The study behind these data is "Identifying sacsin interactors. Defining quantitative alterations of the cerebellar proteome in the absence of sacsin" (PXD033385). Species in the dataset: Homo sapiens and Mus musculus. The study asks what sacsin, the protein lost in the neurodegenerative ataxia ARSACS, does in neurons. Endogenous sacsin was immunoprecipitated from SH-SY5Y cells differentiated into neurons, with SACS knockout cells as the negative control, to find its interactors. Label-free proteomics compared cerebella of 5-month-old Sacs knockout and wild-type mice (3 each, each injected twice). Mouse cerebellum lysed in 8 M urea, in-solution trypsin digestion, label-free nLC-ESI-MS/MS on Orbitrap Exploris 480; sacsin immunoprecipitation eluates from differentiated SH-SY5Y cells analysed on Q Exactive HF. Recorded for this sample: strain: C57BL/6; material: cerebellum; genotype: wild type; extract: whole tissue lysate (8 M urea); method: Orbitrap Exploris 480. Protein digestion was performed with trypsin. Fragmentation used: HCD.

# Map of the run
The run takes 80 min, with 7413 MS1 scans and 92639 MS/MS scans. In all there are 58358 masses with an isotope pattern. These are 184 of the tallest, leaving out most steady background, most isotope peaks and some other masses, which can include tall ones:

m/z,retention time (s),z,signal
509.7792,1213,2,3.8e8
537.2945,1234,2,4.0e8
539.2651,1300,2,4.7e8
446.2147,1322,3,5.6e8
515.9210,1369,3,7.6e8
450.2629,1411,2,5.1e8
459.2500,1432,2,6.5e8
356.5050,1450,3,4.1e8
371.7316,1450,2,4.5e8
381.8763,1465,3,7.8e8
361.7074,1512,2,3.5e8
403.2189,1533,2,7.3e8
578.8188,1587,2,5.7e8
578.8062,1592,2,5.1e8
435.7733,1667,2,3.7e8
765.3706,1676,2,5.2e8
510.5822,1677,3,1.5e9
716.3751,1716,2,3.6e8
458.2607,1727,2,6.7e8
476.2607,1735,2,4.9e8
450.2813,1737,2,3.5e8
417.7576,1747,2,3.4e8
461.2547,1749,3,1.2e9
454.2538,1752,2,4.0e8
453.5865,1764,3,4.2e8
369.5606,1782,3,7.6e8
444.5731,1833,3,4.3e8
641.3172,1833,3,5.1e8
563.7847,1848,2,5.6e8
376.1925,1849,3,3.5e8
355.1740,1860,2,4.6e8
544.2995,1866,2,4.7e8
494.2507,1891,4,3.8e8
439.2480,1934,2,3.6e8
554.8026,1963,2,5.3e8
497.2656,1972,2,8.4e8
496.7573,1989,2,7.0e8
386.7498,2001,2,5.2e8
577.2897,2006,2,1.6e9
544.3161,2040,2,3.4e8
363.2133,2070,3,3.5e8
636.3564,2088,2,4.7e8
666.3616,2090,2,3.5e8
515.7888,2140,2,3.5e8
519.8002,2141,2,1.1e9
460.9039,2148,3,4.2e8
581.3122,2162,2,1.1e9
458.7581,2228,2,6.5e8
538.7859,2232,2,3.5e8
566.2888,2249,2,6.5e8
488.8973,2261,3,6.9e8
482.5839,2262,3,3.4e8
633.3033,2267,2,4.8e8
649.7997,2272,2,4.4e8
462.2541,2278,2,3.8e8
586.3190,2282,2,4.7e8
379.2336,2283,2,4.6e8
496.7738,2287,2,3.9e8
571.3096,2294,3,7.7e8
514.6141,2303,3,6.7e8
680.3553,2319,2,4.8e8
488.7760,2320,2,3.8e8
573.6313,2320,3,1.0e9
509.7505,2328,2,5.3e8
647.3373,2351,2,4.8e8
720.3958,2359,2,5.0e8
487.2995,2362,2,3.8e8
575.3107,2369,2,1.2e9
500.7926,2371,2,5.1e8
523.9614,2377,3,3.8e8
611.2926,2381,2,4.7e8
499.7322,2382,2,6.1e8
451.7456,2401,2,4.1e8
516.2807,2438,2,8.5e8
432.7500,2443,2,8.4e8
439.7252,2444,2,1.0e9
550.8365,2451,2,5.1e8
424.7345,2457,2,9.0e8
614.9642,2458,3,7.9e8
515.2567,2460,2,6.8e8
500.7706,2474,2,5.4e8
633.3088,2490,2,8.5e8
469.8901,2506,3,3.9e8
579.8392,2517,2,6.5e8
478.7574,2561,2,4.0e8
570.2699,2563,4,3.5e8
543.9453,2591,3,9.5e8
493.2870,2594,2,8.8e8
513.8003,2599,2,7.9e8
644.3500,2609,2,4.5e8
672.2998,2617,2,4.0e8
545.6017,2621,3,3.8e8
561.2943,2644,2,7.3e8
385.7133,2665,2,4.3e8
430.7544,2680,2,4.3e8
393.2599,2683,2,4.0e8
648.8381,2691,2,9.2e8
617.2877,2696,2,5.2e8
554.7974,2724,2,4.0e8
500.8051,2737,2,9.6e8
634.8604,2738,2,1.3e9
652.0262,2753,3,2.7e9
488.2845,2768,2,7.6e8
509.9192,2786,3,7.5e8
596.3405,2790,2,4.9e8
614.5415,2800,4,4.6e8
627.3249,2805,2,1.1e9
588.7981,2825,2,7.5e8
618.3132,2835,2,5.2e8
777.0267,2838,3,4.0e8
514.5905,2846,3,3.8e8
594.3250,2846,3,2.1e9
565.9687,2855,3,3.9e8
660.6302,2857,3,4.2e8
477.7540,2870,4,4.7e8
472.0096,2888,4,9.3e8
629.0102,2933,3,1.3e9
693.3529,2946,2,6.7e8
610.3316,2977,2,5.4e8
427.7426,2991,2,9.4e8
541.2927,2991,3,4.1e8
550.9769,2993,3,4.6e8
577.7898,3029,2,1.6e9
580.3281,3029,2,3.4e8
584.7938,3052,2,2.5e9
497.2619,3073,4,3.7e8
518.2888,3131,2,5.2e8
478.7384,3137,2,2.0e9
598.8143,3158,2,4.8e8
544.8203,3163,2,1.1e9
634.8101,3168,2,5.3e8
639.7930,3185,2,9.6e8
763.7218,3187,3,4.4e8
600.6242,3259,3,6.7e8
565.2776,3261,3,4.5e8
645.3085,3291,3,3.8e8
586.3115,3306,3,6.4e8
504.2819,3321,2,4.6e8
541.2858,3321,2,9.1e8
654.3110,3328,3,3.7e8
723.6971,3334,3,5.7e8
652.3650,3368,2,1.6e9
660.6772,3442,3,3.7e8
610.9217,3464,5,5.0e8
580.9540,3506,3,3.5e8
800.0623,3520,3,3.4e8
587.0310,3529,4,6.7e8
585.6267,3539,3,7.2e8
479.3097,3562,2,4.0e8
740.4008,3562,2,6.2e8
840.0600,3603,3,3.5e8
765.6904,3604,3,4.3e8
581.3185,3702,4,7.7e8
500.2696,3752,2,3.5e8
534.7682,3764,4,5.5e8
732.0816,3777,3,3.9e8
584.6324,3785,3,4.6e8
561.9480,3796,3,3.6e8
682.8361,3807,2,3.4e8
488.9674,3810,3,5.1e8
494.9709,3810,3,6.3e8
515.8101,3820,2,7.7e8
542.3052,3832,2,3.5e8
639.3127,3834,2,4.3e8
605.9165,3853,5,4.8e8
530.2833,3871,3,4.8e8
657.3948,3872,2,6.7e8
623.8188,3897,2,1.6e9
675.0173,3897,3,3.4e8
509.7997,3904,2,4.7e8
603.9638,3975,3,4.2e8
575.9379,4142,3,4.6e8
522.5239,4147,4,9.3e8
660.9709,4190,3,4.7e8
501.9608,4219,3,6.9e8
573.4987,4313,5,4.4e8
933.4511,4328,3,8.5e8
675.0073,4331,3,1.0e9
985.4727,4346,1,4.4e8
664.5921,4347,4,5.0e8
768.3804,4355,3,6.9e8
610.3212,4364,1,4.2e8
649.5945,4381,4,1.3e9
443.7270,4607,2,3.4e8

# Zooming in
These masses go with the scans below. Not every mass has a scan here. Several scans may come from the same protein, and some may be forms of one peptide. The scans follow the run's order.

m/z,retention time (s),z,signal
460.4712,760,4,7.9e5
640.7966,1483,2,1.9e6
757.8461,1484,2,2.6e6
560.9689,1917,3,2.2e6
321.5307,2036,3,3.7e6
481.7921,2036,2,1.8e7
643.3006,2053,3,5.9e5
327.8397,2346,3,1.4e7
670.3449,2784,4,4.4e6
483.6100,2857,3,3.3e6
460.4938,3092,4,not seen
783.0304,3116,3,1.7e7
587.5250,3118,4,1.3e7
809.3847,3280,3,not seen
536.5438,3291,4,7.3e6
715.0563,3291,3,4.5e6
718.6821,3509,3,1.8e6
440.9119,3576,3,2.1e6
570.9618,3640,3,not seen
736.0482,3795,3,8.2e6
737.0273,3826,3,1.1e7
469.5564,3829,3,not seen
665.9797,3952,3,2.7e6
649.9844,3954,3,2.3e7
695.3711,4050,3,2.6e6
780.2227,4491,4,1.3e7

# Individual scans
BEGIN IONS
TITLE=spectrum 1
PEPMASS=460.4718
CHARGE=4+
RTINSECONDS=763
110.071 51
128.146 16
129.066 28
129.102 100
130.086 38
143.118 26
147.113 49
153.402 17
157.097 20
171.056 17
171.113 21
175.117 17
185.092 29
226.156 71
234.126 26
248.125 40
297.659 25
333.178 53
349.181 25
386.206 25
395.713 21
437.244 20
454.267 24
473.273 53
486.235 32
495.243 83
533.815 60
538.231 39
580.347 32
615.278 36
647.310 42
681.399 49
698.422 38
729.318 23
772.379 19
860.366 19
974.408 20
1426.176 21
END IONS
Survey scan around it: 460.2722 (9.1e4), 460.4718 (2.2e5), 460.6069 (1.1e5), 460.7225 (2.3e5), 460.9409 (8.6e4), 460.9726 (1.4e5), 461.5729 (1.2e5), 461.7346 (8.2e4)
Peptide: SNRHVAVTNMNEHSSR (secure, 99%)
Source protein: Kinesin-1 heavy chain (Kif5b, Q61768) (or a close relative)
Fragment matches: 110.071 is imm H, 175.117 is y1, 248.125 is b4++, 297.659 is b5++, 333.178 is b6++, 349.181 is y3, 486.235 is y4, 495.243 is b4, 538.231 is y9++, 615.278 is y5, 729.318 is y6, 860.366 is y7, 974.408 is y8

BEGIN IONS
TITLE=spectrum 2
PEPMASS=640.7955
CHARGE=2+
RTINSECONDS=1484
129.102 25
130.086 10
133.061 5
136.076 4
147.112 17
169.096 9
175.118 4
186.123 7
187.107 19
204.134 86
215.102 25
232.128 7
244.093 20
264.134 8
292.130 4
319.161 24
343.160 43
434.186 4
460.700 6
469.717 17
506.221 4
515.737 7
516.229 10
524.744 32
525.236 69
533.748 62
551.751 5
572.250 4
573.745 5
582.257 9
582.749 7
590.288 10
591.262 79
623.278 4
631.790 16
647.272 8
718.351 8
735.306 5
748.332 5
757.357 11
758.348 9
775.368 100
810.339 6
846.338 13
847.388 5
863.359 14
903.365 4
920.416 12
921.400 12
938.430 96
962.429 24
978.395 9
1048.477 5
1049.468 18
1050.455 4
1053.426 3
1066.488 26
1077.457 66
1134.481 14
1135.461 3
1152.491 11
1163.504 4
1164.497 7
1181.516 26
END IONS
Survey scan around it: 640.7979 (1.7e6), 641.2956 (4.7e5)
Peptide: VDQYGQRDDGK (secure, 99%)
Source protein: Calbindin (Calb1, P12658)
Fragment matches: 129.102 is y1-H2O, 130.086 is y1-NH3, 136.076 is imm Y, 147.112 is y1, 186.123 is y2-H2O, 187.107 is a2, 204.134 is y2, 215.102 is b2, 244.093 is DQ internal, 264.134 is QY-CO internal, 292.130 is QY internal, 319.161 is y3, 343.160 is b3, 434.186 is y4, 469.717 is y8++, 506.221 is b4, 524.744 is y9-H2O++, 525.236 is y9-NH3++, 533.748 is y9++, 582.257 is y10-H2O++, 582.749 is y10-NH3++, 590.288 is y5, 591.262 is y10++, 631.790 is parent-H2O++, 718.351 is y6, 757.357 is y7-H2O, 758.348 is y7-NH3, 775.368 is y7, 920.416 is y8-H2O, 921.400 is y8-NH3, 938.430 is y8, 962.429 is b8, 1048.477 is y9-H2O, 1049.468 is y9-NH3, 1066.488 is y9, 1077.457 is b9, 1134.481 is b10, 1163.504 is y10-H2O, 1164.497 is y10-NH3, 1181.516 is y10

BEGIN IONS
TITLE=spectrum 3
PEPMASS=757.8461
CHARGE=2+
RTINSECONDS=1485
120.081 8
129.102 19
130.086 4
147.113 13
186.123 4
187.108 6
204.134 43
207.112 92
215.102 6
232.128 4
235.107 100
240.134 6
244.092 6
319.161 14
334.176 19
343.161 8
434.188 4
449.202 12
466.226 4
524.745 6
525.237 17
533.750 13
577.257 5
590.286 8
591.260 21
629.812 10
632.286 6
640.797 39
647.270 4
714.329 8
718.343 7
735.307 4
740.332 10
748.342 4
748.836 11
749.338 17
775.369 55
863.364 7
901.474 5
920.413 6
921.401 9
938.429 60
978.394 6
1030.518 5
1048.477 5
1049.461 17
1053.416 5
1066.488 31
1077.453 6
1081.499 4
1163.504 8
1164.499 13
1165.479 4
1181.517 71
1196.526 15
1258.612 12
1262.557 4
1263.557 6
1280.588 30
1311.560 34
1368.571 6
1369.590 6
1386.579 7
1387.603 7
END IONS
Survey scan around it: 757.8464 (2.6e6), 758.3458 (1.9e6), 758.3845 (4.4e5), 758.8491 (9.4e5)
Relative to scan 2, this peptide measures about 234.10 Da heavier. The two peak together, so the shorter may have broken off the longer in the ion source. Recurring here: that scan's y5, y6, y7, y8, y9, y9++, y10 and y10++. Shifted by that mass: scan 2's b2 to 449.202 (b4 here), b3 to 577.257 (b5 here), b4 to 740.332 (b6 here), b8 to 1196.526 (b10 here), b9 to 1311.560 (b11 here).
Peptide: SFVDQYGQRDDGK (secure, 99%)
Source protein: Calbindin (Calb1, P12658)
Fragment matches: 120.081 is imm F, 129.102 is y1-H2O, 130.086 is y1-NH3, 147.113 is y1, 186.123 is y2-H2O, 187.108 is y2-NH3, 204.134 is y2, 207.112 is a2, 215.102 is VD internal, 235.107 is b2, 244.092 is DQ internal, 319.161 is y3, 334.176 is b3, 343.161 is VDQ internal, 434.188 is y4, 449.202 is b4, 524.745 is y9-H2O++, 525.237 is y9-NH3++, 533.750 is y9++, 577.257 is b5, 590.286 is y5, 591.260 is y10++, 632.286 is y11-NH3++, 640.797 is y11++, 647.270 is b11-H2O++, 714.329 is y12++, 718.343 is y6, 740.332 is b6, 748.836 is parent-H2O++, 749.338 is parent-NH3++, 775.369 is y7, 920.413 is y8-H2O, 921.401 is y8-NH3, 938.429 is y8, 1048.477 is y9-H2O, 1049.461 is y9-NH3, 1066.488 is y9, 1081.499 is b9, 1163.504 is y10-H2O, 1164.499 is y10-NH3, 1181.517 is y10, 1196.526 is b10, 1263.557 is y11-NH3, 1280.588 is y11, 1311.560 is b11, 1368.571 is b12

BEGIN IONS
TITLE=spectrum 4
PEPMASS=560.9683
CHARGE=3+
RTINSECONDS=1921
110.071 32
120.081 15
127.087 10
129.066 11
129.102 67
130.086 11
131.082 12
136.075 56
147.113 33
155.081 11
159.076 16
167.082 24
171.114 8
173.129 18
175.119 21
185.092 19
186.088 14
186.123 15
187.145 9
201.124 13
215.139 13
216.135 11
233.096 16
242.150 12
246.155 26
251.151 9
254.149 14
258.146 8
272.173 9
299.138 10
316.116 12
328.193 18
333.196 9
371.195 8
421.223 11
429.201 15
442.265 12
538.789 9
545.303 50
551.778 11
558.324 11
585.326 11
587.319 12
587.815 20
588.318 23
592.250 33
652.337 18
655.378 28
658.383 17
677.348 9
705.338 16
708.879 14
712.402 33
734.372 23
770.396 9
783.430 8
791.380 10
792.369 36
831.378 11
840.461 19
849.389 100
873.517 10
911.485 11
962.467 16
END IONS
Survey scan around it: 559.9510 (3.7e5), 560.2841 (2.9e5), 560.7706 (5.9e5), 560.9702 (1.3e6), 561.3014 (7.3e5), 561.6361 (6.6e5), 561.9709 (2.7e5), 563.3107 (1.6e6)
Peptide: LQETLGQAGAGPGPSVAK (secure, 99%)
Source protein: Tyrosine-protein phosphatase non-receptor type 23 (Ptpn23, Q6PB44)
Fragment matches: 129.102 is y1-H2O, 130.086 is y1-NH3, 147.113 is y1, 201.124 is y2-NH3, 242.150 is b2, 251.151 is y5++, 328.193 is y7++, 371.195 is b3, 558.324 is y6, 585.326 is b5, 655.378 is y7, 712.402 is y8, 770.396 is b7, 783.430 is y9, 840.461 is y10, 911.485 is y11

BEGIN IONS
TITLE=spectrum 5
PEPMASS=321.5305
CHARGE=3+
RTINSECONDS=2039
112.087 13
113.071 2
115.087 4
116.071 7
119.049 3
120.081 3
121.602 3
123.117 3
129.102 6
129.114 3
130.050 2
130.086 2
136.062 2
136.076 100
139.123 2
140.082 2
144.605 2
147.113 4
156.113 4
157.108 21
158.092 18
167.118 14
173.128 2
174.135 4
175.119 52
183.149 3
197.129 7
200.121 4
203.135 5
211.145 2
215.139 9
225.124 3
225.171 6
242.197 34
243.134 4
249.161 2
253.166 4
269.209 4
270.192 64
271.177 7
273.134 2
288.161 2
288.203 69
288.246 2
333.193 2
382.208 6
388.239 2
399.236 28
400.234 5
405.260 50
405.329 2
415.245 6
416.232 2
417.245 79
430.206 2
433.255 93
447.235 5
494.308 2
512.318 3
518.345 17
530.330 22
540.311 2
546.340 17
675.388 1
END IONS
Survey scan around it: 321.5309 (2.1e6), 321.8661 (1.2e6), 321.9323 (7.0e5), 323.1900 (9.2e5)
Peptide: RIYLELR (secure, 99%)
Source protein: Acidic leucine-rich nuclear phosphoprotein 32 family member A (Anp32a, O35381)
Fragment matches: 112.087 is imm R-NH3, 129.114 is a1, 136.076 is imm Y, 144.605 is y2++, 157.108 is y1-H2O, 158.092 is y1-NH3, 175.119 is y1, 200.121 is y3-H2O++, 215.139 is LE-CO internal, 225.124 is LE-H2O internal, 242.197 is a2, 243.134 is LE internal, 253.166 is b2-NH3, 270.192 is b2, 271.177 is y2-NH3, 288.203 is y2, 399.236 is y3-H2O, 405.260 is a3, 415.245 is b3-H2O, 416.232 is b3-NH3, 417.245 is y3, 433.255 is b3, 512.318 is y4-H2O, 518.345 is a4, 530.330 is y4, 546.340 is b4, 675.388 is b5

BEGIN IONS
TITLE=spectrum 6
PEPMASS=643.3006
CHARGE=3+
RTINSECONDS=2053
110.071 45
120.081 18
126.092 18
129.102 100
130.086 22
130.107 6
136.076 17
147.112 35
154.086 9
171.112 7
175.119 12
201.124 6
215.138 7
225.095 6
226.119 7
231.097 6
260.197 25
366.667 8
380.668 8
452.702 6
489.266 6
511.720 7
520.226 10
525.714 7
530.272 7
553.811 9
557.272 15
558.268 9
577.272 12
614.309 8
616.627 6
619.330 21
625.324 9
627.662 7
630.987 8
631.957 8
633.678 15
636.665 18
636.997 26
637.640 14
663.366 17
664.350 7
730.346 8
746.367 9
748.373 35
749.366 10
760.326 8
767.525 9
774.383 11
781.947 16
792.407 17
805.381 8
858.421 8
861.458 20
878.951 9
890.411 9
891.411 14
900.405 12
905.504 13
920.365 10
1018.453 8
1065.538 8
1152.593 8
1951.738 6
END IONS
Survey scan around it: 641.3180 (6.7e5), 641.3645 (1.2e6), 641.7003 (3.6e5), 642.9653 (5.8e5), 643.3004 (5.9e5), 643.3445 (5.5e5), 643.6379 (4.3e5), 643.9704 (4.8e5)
Peptide: KYDTDH(ox)SGFIETEELK (outside chance, 35%)
Source protein: Calbindin (Calb1, P12658), if the peptide is right
Fragment matches: 110.071 is imm H, 120.081 is imm F, 129.102 is y1-H2O, 130.086 is y1-NH3, 130.107 is y1-H2O 13C, 136.076 is imm Y, 147.112 is y1, 260.197 is y2, 525.714 is b9-NH3++, 619.330 is y5, 748.373 is y6, 861.458 is y7, 891.411 is b15++, 900.405 is y15++, 920.365 is b8, 1065.538 is y9, 1152.593 is y10

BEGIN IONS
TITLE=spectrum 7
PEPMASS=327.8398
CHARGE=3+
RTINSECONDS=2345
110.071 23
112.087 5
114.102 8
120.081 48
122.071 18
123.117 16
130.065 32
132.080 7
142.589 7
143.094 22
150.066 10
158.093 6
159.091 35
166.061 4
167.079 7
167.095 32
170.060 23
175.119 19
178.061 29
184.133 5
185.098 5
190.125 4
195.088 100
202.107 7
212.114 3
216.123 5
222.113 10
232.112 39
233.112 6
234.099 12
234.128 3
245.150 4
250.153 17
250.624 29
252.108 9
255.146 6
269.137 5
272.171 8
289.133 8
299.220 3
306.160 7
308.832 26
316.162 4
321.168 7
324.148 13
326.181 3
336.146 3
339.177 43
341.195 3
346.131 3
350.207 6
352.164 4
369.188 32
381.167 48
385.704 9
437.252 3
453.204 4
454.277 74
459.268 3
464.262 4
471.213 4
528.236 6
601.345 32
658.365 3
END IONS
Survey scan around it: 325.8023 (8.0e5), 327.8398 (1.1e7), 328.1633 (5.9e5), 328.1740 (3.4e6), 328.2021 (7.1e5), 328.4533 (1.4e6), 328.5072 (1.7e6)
Peptide: GHWFLS(-h2o)PR (probable, 90%)
Source protein: Phytanoyl-CoA hydroxylase-interacting protein-like (Phyhipl, Q8BGT8) (or a close relative)
Fragment matches: 110.071 is imm H, 112.087 is imm R-NH3, 120.081 is imm F, 158.093 is y1-NH3, 159.091 is imm W, 167.095 is a2, 175.119 is y1, 195.088 is b2, 255.146 is y2-NH3, 272.171 is y2, 308.832 is y7+++, 321.168 is b5++, 341.195 is y3, 381.167 is b3, 385.704 is y6-NH3++, 437.252 is y4-NH3, 454.277 is y4, 471.213 is HWF internal, 528.236 is b4, 601.345 is y5

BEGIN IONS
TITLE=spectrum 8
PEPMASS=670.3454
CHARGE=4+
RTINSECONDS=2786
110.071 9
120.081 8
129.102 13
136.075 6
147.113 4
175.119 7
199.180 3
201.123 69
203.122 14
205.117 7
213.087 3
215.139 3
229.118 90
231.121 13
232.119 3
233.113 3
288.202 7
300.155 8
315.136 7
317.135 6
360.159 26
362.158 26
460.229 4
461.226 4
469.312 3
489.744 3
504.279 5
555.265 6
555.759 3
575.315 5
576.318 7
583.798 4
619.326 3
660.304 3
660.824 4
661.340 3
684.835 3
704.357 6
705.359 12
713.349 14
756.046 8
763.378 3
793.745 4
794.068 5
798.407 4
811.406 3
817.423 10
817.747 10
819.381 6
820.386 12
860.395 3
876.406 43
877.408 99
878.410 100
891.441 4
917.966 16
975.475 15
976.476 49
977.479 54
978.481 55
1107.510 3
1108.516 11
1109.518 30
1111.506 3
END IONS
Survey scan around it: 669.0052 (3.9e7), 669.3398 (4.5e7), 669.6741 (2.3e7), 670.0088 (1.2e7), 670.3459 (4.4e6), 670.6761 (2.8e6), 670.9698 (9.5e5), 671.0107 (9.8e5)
Peptide: DIAITSDKPAAAVGMAGSFTDAERRK (probable, 90%)
Source protein: Kinesin-1 heavy chain (Kif5b, Q61768)
Fragment matches: 120.081 is imm F, 129.102 is y1-H2O, 147.113 is y1, 201.123 is a2, 229.118 is b2, 300.155 is b3, 583.798 is y10++, 684.835 is y12++, 713.349 is y13++, 756.046 is y22+++, 793.745 is y23+++, 798.407 is y15++, 817.423 is y24+++, 917.966 is y18++

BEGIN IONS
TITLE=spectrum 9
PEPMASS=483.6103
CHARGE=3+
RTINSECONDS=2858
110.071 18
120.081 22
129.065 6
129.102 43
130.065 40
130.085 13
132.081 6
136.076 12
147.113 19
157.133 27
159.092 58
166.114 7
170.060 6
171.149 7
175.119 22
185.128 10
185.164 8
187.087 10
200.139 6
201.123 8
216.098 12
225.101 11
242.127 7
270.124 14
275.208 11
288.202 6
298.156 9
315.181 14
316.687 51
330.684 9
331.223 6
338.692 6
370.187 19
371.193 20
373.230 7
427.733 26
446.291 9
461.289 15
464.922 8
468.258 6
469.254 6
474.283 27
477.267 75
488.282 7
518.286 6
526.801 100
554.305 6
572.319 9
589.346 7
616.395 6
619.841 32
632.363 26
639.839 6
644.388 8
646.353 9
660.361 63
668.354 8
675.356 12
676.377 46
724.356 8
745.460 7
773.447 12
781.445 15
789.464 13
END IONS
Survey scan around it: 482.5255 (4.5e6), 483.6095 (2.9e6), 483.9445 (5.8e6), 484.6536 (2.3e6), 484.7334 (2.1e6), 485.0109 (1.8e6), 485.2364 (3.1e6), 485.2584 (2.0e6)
Peptide: LRGFWLSQWKK (secure, 99%)
Source protein: Enoyl-[acyl-carrier-protein] reductase, mitochondrial (Mecr, Q9DCS3)
Fragment matches: 120.081 is imm F, 129.102 is y1-H2O, 130.085 is y1-NH3, 147.113 is y1, 159.092 is imm W, 275.208 is y2, 330.684 is b5++, 338.692 is y5++, 461.289 is y3, 474.283 is b4, 572.319 is y4-NH3, 589.346 is y4, 632.363 is a5, 660.361 is b5, 676.377 is y5, 773.447 is b6, 789.464 is y6

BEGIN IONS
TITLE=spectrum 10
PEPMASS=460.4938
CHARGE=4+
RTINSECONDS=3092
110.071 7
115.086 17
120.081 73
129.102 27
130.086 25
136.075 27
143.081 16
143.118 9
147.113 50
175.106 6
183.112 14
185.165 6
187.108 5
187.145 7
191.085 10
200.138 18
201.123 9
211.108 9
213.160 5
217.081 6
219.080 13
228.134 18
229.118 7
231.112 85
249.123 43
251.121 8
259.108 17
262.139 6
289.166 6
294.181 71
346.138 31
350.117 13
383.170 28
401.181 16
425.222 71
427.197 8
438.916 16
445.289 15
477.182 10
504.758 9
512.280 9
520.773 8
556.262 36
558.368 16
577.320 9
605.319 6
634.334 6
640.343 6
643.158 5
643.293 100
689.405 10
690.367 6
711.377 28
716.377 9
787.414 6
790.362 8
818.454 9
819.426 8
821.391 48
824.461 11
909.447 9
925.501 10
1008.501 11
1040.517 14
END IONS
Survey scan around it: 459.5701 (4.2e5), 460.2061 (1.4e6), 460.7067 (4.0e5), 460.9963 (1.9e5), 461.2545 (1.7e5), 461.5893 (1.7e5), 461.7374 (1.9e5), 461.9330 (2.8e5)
Peptide: AAISRDPFYEMLAARK (probable, 90%)
Source protein: Cytohesin-1 (Cyth1, Q9QX11)
Fragment matches: 115.086 is a2, 120.081 is imm F, 129.102 is y1-H2O, 130.086 is y1-NH3, 136.075 is imm Y, 143.081 is b2, 147.113 is y1, 445.289 is y4, 558.368 is y5, 689.405 is y6, 711.377 is b7, 818.454 is y7
Probable second peptide in the scan: EFSMMFK (2+), giving 294.181 is y2, 425.222 is y3, 556.262 is y4, 643.293 is y5, 790.362 is y6

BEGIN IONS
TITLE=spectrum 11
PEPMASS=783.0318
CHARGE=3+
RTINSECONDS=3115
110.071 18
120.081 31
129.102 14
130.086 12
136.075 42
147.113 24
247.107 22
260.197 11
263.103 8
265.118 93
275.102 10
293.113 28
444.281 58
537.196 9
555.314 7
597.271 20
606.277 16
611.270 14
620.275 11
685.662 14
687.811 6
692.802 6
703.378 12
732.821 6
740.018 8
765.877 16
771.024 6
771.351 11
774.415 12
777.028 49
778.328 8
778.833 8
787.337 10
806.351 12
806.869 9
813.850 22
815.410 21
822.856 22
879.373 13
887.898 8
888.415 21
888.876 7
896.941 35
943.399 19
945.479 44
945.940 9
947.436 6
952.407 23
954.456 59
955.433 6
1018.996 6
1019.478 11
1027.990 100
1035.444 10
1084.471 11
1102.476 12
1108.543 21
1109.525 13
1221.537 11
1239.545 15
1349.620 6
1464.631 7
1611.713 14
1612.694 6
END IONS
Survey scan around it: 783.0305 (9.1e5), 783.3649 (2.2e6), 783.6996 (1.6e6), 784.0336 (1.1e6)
Peptide: EYFDYVREHYGNAMQPSIK (secure, 99%)
Source protein: Phytanoyl-CoA hydroxylase-interacting protein-like (Phyhipl, Q8BGT8)
Fragment matches: 110.071 is imm H, 120.081 is imm F, 129.102 is y1-H2O, 130.086 is y1-NH3, 136.075 is imm Y, 147.113 is y1, 260.197 is y2, 263.103 is FD internal, 265.118 is a2, 275.102 is b2-H2O, 293.113 is b2, 444.281 is y4, 537.196 is b4-H2O, 555.314 is y5-NH3, 611.270 is b9-H2O++, 620.275 is b9++, 685.662 is y17+++, 692.802 is b10-H2O++, 703.378 is y6, 740.018 is y18+++, 765.877 is y13++, 774.415 is y7, 777.028 is parent-H2O+++, 778.328 is b12-H2O++, 778.833 is b12-H2O++ 13C, 787.337 is b12++, 813.850 is b13-H2O++, 815.410 is y14++, 822.856 is b13++, 879.373 is b14-H2O++, 896.941 is y15++, 943.399 is b15-H2O++, 945.479 is y9, 945.940 is y16-NH3++, 952.407 is b15++, 954.456 is y16++, 955.433 is b7-H2O, 1019.478 is y17-NH3++, 1027.990 is y17++, 1035.444 is b17-H2O++, 1084.471 is b8-H2O, 1102.476 is b8, 1108.543 is y10, 1109.525 is y18++, 1221.537 is b9-H2O, 1239.545 is b9

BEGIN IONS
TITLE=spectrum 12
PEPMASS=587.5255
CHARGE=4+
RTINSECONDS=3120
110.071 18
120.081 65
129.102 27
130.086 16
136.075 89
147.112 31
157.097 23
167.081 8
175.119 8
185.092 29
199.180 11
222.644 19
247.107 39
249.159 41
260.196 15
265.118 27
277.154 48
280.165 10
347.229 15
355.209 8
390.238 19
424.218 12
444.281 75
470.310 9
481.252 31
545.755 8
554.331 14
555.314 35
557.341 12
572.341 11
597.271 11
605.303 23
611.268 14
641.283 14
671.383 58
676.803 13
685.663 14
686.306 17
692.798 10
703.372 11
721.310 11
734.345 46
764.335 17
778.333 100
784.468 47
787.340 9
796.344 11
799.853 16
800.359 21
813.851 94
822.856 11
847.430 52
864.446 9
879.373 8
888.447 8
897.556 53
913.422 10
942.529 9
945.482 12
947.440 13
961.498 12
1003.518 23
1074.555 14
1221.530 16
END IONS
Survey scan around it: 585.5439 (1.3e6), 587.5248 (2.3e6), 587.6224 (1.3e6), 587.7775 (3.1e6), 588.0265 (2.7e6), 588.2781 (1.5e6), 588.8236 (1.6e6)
Same neutral mass as scan 11, in a different charge state and at about the same time. Shared peaks include that scan's b12++, b13++, y1, y2, y4, y6, y9 and y17+++.
Peptide: EYFDYVREHYGNAMQPSIK (secure, 99%)
Source protein: Phytanoyl-CoA hydroxylase-interacting protein-like (Phyhipl, Q8BGT8)
Fragment matches: 110.071 is imm H, 120.081 is imm F, 129.102 is y1-H2O, 130.086 is y1-NH3, 136.075 is imm Y, 147.112 is y1, 222.644 is y4++, 260.196 is y2, 265.118 is a2, 347.229 is y3, 444.281 is y4, 554.331 is y5-H2O, 555.314 is y5-NH3, 572.341 is y5, 611.268 is b9-H2O++, 685.663 is y17+++, 692.798 is b10-H2O++, 703.372 is y6, 721.310 is b11-H2O++, 778.333 is b12-H2O++, 787.340 is b12++, 813.851 is b13-H2O++, 822.856 is b13++, 879.373 is b14-H2O++, 945.482 is y9, 1221.530 is b9-H2O
Probable second peptide in the scan: SPSAEDVAGVLESYHAK (3+), giving 185.092 is b2, 355.209 is y3, 605.303 is y5, 734.345 is y6, 847.430 is y7, 913.422 is b10, 1003.518 is y9, 1074.555 is y10

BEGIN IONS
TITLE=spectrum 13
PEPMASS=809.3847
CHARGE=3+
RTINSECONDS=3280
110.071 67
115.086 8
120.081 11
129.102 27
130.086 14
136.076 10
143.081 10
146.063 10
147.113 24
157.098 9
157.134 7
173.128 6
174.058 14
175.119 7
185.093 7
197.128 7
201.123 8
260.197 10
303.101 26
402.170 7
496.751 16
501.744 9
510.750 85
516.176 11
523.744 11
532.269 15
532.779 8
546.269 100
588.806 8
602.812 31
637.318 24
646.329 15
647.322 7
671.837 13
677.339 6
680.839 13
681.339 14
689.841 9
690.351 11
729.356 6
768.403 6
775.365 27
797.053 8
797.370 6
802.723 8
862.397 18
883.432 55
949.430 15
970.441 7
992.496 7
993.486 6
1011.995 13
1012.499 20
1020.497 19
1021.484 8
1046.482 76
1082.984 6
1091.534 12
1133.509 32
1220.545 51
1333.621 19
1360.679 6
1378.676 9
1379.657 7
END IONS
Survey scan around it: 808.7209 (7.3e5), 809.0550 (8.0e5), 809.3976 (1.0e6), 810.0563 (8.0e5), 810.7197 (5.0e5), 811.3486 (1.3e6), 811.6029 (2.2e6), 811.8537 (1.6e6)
Peptide: unidentified

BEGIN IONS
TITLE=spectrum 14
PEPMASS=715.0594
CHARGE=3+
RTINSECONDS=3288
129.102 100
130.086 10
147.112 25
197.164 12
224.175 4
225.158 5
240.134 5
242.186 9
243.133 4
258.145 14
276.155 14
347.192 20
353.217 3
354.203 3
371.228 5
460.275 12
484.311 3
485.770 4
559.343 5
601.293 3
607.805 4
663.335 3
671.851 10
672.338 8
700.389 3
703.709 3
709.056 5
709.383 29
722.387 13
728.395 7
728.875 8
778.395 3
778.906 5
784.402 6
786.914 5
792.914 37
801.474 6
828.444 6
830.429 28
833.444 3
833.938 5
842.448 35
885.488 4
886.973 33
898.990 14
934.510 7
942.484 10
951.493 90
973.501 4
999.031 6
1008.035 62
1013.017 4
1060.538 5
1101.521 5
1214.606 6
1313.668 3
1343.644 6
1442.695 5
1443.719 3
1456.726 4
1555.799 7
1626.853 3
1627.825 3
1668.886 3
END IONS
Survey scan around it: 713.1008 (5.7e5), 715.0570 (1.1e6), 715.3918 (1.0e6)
Peptide: KLELSENRISGDLEVLAEK (secure, 99%)
Source protein: Acidic leucine-rich nuclear phosphoprotein 32 family member A (Anp32a, O35381) (or a close relative)
Fragment matches: 129.102 is y1-H2O, 130.086 is y1-NH3, 147.112 is y1, 224.175 is b2-H2O, 225.158 is b2-NH3, 242.186 is b2, 243.133 is LE internal, 258.145 is y2-H2O, 276.155 is y2, 347.192 is y3, 353.217 is b3-H2O, 354.203 is b3-NH3, 371.228 is b3, 460.275 is y4, 484.311 is b4, 485.770 is b8++, 559.343 is y5, 663.335 is b12-NH3++, 671.851 is b12++, 700.389 is b6, 709.056 is parent-H2O+++, 709.383 is parent-NH3+++, 722.387 is y13++, 728.395 is b13++, 778.395 is y14-NH3++, 784.402 is b14-NH3++, 786.914 is y14++, 792.914 is b14++, 801.474 is y7, 830.429 is y15++, 833.444 is b15-H2O++, 833.938 is b15-NH3++, 842.448 is b15++, 886.973 is y16++, 898.990 is b16++, 934.510 is b17++, 942.484 is y17-H2O++, 951.493 is y17++, 999.031 is b18++, 1008.035 is y18++, 1555.799 is y14-NH3

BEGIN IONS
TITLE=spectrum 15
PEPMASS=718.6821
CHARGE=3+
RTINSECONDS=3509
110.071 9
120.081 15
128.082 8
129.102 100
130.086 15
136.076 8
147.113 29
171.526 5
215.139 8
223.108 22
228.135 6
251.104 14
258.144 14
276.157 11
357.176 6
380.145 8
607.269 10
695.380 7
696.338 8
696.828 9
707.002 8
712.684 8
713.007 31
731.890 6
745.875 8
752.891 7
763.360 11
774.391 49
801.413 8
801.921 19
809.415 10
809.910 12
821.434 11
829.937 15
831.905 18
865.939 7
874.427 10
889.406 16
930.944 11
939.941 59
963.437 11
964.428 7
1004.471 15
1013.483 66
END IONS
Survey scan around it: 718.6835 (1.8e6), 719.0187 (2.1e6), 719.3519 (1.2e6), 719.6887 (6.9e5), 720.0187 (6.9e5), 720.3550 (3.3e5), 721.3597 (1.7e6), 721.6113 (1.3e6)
Peptide: KFTDDLRESVAEVQEMEK (secure, 99%)
Source protein: IQ motif and SEC7 domain-containing protein 1 (Iqsec1, Q8R0S2)
Fragment matches: 120.081 is imm F, 129.102 is y1-H2O, 130.086 is y1-NH3, 147.113 is y1, 228.135 is VQ internal, 258.144 is y2-H2O, 276.157 is y2, 357.176 is EVQ internal, 607.269 is b5, 696.338 is b12++, 712.684 is parent-H2O+++, 713.007 is parent-NH3+++, 745.875 is b13++, 763.360 is y6, 774.391 is y13++, 809.910 is b14++, 831.905 is y14++, 874.427 is b15++, 889.406 is y15++, 930.944 is b16-H2O++, 939.941 is b16++, 963.437 is y8, 1004.471 is b17++, 1013.483 is y17++

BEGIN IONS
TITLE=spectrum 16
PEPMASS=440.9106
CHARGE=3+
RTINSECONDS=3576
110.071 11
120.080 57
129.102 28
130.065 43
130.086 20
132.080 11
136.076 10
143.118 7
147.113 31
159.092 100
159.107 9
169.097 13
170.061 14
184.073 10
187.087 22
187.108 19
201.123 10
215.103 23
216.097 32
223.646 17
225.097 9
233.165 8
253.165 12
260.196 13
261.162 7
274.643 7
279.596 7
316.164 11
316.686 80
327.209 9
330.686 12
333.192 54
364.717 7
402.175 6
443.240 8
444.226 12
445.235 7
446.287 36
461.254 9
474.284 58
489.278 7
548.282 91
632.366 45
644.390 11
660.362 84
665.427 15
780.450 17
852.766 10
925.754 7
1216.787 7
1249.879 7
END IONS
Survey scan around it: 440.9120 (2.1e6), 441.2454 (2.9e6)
Relative to scan 9, this peptide measures about 128.10 Da lighter. Recurring here: scan 9's b4, b5, b5++ and y1. Moved by the same mass, divided by the ion's charge: that scan's y3 to 333.192 (y2 here), y4 to 461.254 (y3 here), y5 to 548.282 (y4 here), y5++ to 274.643 (y4++ here).
Peptide: LRGFWLSQWK (secure, 99%)
Source protein: Enoyl-[acyl-carrier-protein] reductase, mitochondrial (Mecr, Q9DCS3)
Fragment matches: 120.080 is imm F, 129.102 is y1-H2O, 130.086 is y1-NH3, 147.113 is y1, 159.092 is imm W, 201.123 is LS internal, 216.097 is SQ internal, 253.165 is b2-NH3, 274.643 is y4++, 316.164 is y2-NH3, 327.209 is b3, 330.686 is b5++, 333.192 is y2, 402.175 is SQW internal, 443.240 is y3-H2O, 444.226 is y3-NH3, 446.287 is a4, 461.254 is y3, 474.284 is b4, 548.282 is y4, 632.366 is a5, 660.362 is b5

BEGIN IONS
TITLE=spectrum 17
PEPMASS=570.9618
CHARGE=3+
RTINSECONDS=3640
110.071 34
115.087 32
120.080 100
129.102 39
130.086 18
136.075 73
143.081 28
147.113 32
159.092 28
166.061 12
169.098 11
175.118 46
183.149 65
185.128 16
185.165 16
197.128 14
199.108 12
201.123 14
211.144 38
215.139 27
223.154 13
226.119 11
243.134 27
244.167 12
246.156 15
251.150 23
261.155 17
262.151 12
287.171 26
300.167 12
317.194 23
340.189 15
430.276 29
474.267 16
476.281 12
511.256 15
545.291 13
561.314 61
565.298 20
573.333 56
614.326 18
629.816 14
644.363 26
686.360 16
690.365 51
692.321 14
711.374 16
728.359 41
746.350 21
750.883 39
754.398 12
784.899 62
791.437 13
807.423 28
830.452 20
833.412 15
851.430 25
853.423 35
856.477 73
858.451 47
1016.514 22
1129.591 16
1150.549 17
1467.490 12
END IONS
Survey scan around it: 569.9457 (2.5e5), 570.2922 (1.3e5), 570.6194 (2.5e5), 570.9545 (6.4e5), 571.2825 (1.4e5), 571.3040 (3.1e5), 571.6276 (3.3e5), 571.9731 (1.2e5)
Compared with scan 10, the neutral mass is about 128.08 Da lighter. Shared peaks include scan 10's b2 and b7. Shifted by that mass: scan 10's y5 to 430.276 (y4 here), y6 to 561.314 (y5 here), y7 to 690.365 (y6 here).
Peptide: AAISRDPFYEMLAAR (probable, 90%)
Source protein: Cytohesin-1 (Cyth1, Q9QX11)
Fragment matches: 115.087 is a2, 120.080 is imm F, 136.075 is imm Y, 143.081 is b2, 175.118 is y1, 185.128 is AI internal, 201.123 is IS internal, 246.156 is y2, 300.167 is y3-NH3, 317.194 is y3, 430.276 is y4, 511.256 is b9++, 561.314 is y5, 614.326 is b6, 690.365 is y6, 711.374 is b7, 728.359 is y12++, 784.899 is y13++, 830.452 is a8, 853.423 is y7, 858.451 is b8, 1150.549 is b10

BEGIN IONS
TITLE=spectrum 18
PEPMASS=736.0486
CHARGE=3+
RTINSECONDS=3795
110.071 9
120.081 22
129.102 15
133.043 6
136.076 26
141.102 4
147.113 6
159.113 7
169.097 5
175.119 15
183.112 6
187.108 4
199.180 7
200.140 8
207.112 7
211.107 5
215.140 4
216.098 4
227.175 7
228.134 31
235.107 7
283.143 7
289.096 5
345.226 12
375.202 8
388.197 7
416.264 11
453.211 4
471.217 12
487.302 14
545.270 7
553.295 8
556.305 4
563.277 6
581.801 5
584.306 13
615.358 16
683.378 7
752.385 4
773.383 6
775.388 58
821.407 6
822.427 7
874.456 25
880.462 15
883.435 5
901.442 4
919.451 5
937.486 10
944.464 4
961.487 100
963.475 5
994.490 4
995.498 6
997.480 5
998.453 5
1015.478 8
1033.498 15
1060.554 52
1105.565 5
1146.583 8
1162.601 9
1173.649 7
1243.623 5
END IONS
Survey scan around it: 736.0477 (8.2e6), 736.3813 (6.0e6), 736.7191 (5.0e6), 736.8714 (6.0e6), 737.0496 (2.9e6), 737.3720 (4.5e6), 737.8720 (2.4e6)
Peptide: LNFSTPASTNIVSVC(cam)QAAGLR (secure, 99%)
Source protein: Phosphoribosylformylglycinamidine synthase (Pfas, Q5SUR0)
Fragment matches: 120.081 is imm F, 133.043 is imm C(cam), 141.102 is PA-CO internal, 159.113 is VS-CO internal, 169.097 is PA internal, 175.119 is y1, 187.108 is VS internal, 200.140 is a2, 207.112 is FS-CO internal, 211.107 is b2-NH3, 216.098 is TN internal, 228.134 is b2, 235.107 is FS internal, 289.096 is C(cam)Q internal, 345.226 is y3, 375.202 is b3, 388.197 is y7++, 416.264 is y4, 471.217 is PASTN internal, 487.302 is y5, 545.270 is b5-H2O, 563.277 is b5, 584.306 is PASTNI internal, 615.358 is y6, 775.388 is y7, 822.427 is y16++, 874.456 is y8, 901.442 is b9-H2O, 919.451 is b9, 944.464 is y9-NH3, 961.487 is y9, 1015.478 is b10-H2O, 1033.498 is b10, 1060.554 is y10, 1146.583 is b11, 1173.649 is y11

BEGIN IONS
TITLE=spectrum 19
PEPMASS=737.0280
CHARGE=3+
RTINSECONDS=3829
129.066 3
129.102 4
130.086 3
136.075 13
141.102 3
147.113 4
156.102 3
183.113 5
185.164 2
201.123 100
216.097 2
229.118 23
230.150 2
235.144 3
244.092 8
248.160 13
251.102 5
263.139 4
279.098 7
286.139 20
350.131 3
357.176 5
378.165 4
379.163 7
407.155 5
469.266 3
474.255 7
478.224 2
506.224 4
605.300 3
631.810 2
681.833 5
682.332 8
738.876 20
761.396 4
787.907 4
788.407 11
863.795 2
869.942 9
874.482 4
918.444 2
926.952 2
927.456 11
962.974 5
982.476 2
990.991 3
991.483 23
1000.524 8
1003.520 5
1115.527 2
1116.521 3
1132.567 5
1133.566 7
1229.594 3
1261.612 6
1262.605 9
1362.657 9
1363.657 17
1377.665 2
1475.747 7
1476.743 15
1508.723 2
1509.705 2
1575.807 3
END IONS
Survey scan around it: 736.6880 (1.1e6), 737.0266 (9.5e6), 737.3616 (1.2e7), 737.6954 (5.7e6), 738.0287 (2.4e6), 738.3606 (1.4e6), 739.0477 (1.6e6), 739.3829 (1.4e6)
Peptide: DLGADYVLTEEELRMPETK (secure, 99%)
Source protein: Enoyl-[acyl-carrier-protein] reductase, mitochondrial (Mecr, Q9DCS3)
Fragment matches: 129.066 is GA internal, 129.102 is y1-H2O, 130.086 is y1-NH3, 136.075 is imm Y, 147.113 is y1, 201.123 is a2, 229.118 is b2, 230.150 is y2-H2O, 235.144 is YV-CO internal, 244.092 is GAD internal, 248.160 is y2, 251.102 is DY-CO internal, 263.139 is YV internal, 279.098 is DY internal, 286.139 is b3, 350.131 is ADY internal, 357.176 is b4, 378.165 is DYV internal, 407.155 is GADY internal, 474.255 is y4, 605.300 is y5, 681.833 is y11++, 761.396 is y6, 787.907 is y13++, 874.482 is y7, 918.444 is y15-NH3++, 926.952 is y15++, 982.476 is y17-NH3++, 990.991 is y17++, 1003.520 is y8, 1132.567 is y9, 1261.612 is y10, 1262.605 is y10 13C, 1362.657 is y11, 1475.747 is y12

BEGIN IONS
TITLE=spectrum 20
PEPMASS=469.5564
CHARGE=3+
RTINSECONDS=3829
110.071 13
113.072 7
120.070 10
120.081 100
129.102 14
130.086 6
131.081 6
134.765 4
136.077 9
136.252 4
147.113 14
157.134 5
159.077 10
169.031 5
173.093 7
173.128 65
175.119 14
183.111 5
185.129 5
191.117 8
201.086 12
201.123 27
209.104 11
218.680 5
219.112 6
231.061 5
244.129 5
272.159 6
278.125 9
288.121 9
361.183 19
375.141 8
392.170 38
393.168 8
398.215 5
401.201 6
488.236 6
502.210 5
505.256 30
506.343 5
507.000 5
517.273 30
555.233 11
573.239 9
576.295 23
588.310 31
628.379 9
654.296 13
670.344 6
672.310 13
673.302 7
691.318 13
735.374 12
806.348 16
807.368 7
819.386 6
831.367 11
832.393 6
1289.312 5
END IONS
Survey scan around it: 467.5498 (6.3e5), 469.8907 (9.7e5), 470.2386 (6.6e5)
Peptide: SLAESIDDALNCR (secure, 99%)
Source protein: IQ motif and SEC7 domain-containing protein 1 (Iqsec1, Q8R0S2)
Fragment matches: 173.128 is a2, 175.119 is y1, 183.111 is b2-H2O, 201.123 is b2, 272.159 is b3, 278.125 is y2, 288.121 is AES internal, 375.141 is y3-NH3, 392.170 is y3, 401.201 is b4, 488.236 is b5, 505.256 is y4, 576.295 is y5, 673.302 is y6-H2O, 691.318 is y6, 806.348 is y7, 831.367 is b8

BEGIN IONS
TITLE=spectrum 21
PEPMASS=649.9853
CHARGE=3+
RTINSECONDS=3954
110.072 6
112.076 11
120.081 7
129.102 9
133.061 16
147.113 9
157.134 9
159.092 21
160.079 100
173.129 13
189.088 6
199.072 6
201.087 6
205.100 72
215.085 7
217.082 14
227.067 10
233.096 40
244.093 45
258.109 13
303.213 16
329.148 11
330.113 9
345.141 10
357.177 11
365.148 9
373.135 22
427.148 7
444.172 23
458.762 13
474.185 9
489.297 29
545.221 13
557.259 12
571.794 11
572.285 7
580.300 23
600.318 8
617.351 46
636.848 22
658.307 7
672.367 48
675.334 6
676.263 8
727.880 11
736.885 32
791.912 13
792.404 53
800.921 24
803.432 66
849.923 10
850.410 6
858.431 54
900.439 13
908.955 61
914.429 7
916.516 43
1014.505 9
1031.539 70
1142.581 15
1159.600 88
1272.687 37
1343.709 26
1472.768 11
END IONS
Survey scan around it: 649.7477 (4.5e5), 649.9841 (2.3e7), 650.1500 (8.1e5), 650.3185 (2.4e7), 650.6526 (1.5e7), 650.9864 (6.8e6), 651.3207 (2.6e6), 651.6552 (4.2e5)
Peptide: MTDQEAIQDLWQWRK (secure, 99%)
Source protein: Nucleophosmin (Npm1, Q61937)
Fragment matches: 129.102 is y1-H2O, 147.113 is y1, 159.092 is imm W, 189.088 is TD-CO internal, 199.072 is TD-H2O internal, 201.087 is EA internal, 205.100 is a2, 215.085 is b2-H2O, 217.082 is TD internal, 233.096 is b2, 244.093 is DQ internal, 258.109 is QE internal, 303.213 is y2, 329.148 is QEA internal, 330.113 is b3-H2O, 345.141 is TDQ internal, 357.177 is IQD internal, 373.135 is DQE internal, 444.172 is DQEA internal, 458.762 is y6++, 474.185 is TDQE internal, 489.297 is y3, 571.794 is y8-NH3++, 580.300 is y8++, 617.351 is y4, 636.848 is y9++, 672.367 is y10++, 676.263 is b6, 727.880 is y11-H2O++, 736.885 is y11++, 791.912 is y12-H2O++, 792.404 is y12-NH3++, 800.921 is y12++, 803.432 is y5, 849.923 is y13-NH3++, 858.431 is y13++, 900.439 is y14-NH3++, 908.955 is y14++, 916.516 is y6, 1031.539 is y7, 1142.581 is y8-NH3, 1159.600 is y8, 1272.687 is y9, 1472.768 is y11

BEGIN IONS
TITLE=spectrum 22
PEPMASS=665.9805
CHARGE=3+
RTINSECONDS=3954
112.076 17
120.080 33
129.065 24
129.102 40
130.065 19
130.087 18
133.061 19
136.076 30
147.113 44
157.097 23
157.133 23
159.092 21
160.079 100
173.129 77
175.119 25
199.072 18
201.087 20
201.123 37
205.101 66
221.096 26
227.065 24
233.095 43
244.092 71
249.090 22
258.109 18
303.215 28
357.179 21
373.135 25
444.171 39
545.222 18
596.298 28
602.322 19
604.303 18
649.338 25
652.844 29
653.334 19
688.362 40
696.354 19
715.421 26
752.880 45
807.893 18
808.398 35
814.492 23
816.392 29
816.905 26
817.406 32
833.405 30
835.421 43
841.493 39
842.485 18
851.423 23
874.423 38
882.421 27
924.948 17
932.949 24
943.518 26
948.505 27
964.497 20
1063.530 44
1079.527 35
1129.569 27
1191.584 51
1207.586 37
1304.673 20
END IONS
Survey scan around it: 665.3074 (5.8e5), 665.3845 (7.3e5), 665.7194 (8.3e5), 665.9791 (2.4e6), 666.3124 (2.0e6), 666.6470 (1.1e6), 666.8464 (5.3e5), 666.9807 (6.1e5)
Peptide: M(ox)TDQEAIQDLWQW(diox)RK (probable, 85%)
Source protein: Nucleophosmin (Npm1, Q61937)
Fragment matches: 129.102 is y1-H2O, 130.087 is y1-NH3, 147.113 is y1, 159.092 is imm W, 221.096 is a2, 249.090 is b2, 303.215 is y2, 357.179 is IQD internal, 373.135 is DQE internal, 444.171 is DQEA internal, 596.298 is y8++, 649.338 is y4, 652.844 is y9++, 688.362 is y10++, 752.880 is y11++, 808.398 is y12-NH3++, 816.905 is y12++, 817.406 is y12++ 13C, 835.421 is y5, 874.423 is y13++, 924.948 is y14++, 948.505 is y6, 1063.530 is y7, 1191.584 is y8, 1304.673 is y9

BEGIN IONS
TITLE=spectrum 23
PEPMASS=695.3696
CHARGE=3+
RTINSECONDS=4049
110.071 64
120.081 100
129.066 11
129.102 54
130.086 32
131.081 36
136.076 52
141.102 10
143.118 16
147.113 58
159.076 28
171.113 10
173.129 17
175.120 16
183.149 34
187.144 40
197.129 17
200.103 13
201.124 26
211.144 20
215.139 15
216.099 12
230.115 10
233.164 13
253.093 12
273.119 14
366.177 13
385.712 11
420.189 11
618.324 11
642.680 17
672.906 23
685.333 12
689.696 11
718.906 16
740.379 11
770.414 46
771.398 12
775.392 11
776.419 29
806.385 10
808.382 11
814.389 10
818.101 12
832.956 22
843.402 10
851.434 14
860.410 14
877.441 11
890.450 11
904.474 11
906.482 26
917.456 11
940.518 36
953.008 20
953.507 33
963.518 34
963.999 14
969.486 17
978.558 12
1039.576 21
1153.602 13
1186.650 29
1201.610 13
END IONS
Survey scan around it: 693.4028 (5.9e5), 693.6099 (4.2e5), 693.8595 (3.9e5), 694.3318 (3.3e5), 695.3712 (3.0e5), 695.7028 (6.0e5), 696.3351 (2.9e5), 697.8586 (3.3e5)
Peptide: SANFLDHLFVGIPRPSGEK (secure, 99%)
Source protein: T-cell immunomodulatory protein (Itfg1, Q99KW9)
Fragment matches: 110.071 is imm H, 120.081 is imm F, 129.102 is y1-H2O, 130.086 is y1-NH3, 131.081 is a2, 143.118 is GI-CO internal, 147.113 is y1, 159.076 is b2, 171.113 is GI internal, 183.149 is IP-CO internal, 211.144 is IP internal, 253.093 is DH internal, 273.119 is b3, 366.177 is LDH internal, 385.712 is y7++, 420.189 is b4, 642.680 is y17+++, 689.696 is parent-NH3+++, 718.906 is y13++, 770.414 is y7, 776.419 is y14++, 832.956 is b15++, 906.482 is y16++, 940.518 is y9, 963.518 is y17++, 969.486 is b18++, 1039.576 is y10, 1186.650 is y11, 1201.610 is b11

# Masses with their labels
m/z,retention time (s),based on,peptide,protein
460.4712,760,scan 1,SNRHVAVTNMNEHSSR,Kif5b (or a close relative)
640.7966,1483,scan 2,VDQYGQRDDGK,Calb1
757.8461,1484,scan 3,SFVDQYGQRDDGK,Calb1
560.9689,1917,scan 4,LQETLGQAGAGPGPSVAK,Ptpn23
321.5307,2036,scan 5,RIYLELR,Anp32a
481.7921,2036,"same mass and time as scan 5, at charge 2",RIYLELR,Anp32a
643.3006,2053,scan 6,KYDTDH(ox)SGFIETEELK (only a guess),"Calb1, if the peptide is right"
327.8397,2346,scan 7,GHWFLS(-h2o)PR,Phyhipl (or a close relative)
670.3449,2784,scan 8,DIAITSDKPAAAVGMAGSFTDAERRK,Kif5b
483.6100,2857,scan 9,LRGFWLSQWKK,Mecr
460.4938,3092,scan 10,AAISRDPFYEMLAARK,Cyth1
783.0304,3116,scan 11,EYFDYVREHYGNAMQPSIK,Phyhipl
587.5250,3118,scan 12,EYFDYVREHYGNAMQPSIK,Phyhipl
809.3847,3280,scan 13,no label,-
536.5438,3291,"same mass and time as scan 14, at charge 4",KLELSENRISGDLEVLAEK,Anp32a (or a close relative)
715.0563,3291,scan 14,KLELSENRISGDLEVLAEK,Anp32a (or a close relative)
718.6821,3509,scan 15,KFTDDLRESVAEVQEMEK,Iqsec1
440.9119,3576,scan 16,LRGFWLSQWK,Mecr
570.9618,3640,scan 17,AAISRDPFYEMLAAR,Cyth1
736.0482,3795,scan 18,LNFSTPASTNIVSVC(cam)QAAGLR,Pfas
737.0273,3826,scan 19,DLGADYVLTEEELRMPETK,Mecr
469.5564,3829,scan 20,SLAESIDDALNCR,Iqsec1
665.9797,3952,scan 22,M(ox)TDQEAIQDLWQW(diox)RK,Npm1
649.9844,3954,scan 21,MTDQEAIQDLWQWRK,Npm1
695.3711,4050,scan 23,SANFLDHLFVGIPRPSGEK,Itfg1
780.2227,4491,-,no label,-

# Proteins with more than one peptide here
- Scans 1 and 8: 2 peptides of Kinesin-1 heavy chain (Kif5b, Q61768). These scans cover residues 188-203 and 395-420 of its 963 residues. 1 of the peptides could also come from a close relative.
- Scans 2 and 3: 2 peptides of Calbindin (Calb1, P12658). These scans cover residues 60-72 of its 261 residues. Scan 6 may belong here too.
- Scans 5 and 14: 2 peptides of Acidic leucine-rich nuclear phosphoprotein 32 family member A (Anp32a, O35381). These scans cover residues 6-12 and 68-86 of its 247 residues. 1 of the peptides could also come from a close relative.
- Scans 7, 11 and 12: 2 peptides of Phytanoyl-CoA hydroxylase-interacting protein-like (Phyhipl, Q8BGT8). These scans cover residues 119-126 and 192-210 of its 375 residues. 1 of the peptides could also come from a close relative.
- Scans 9, 16 and 19: 3 peptides of Enoyl-[acyl-carrier-protein] reductase, mitochondrial (Mecr, Q9DCS3). These scans cover residues 230-248 and 307-317 of its 373 residues.
- Scans 10 and 17: 2 peptides of Cytohesin-1 (Cyth1, Q9QX11). These scans cover residues 374-389 of its 398 residues.
- Scans 15 and 20: 2 peptides of IQ motif and SEC7 domain-containing protein 1 (Iqsec1, Q8R0S2). These scans cover residues 247-259 and 850-867 of its 961 residues.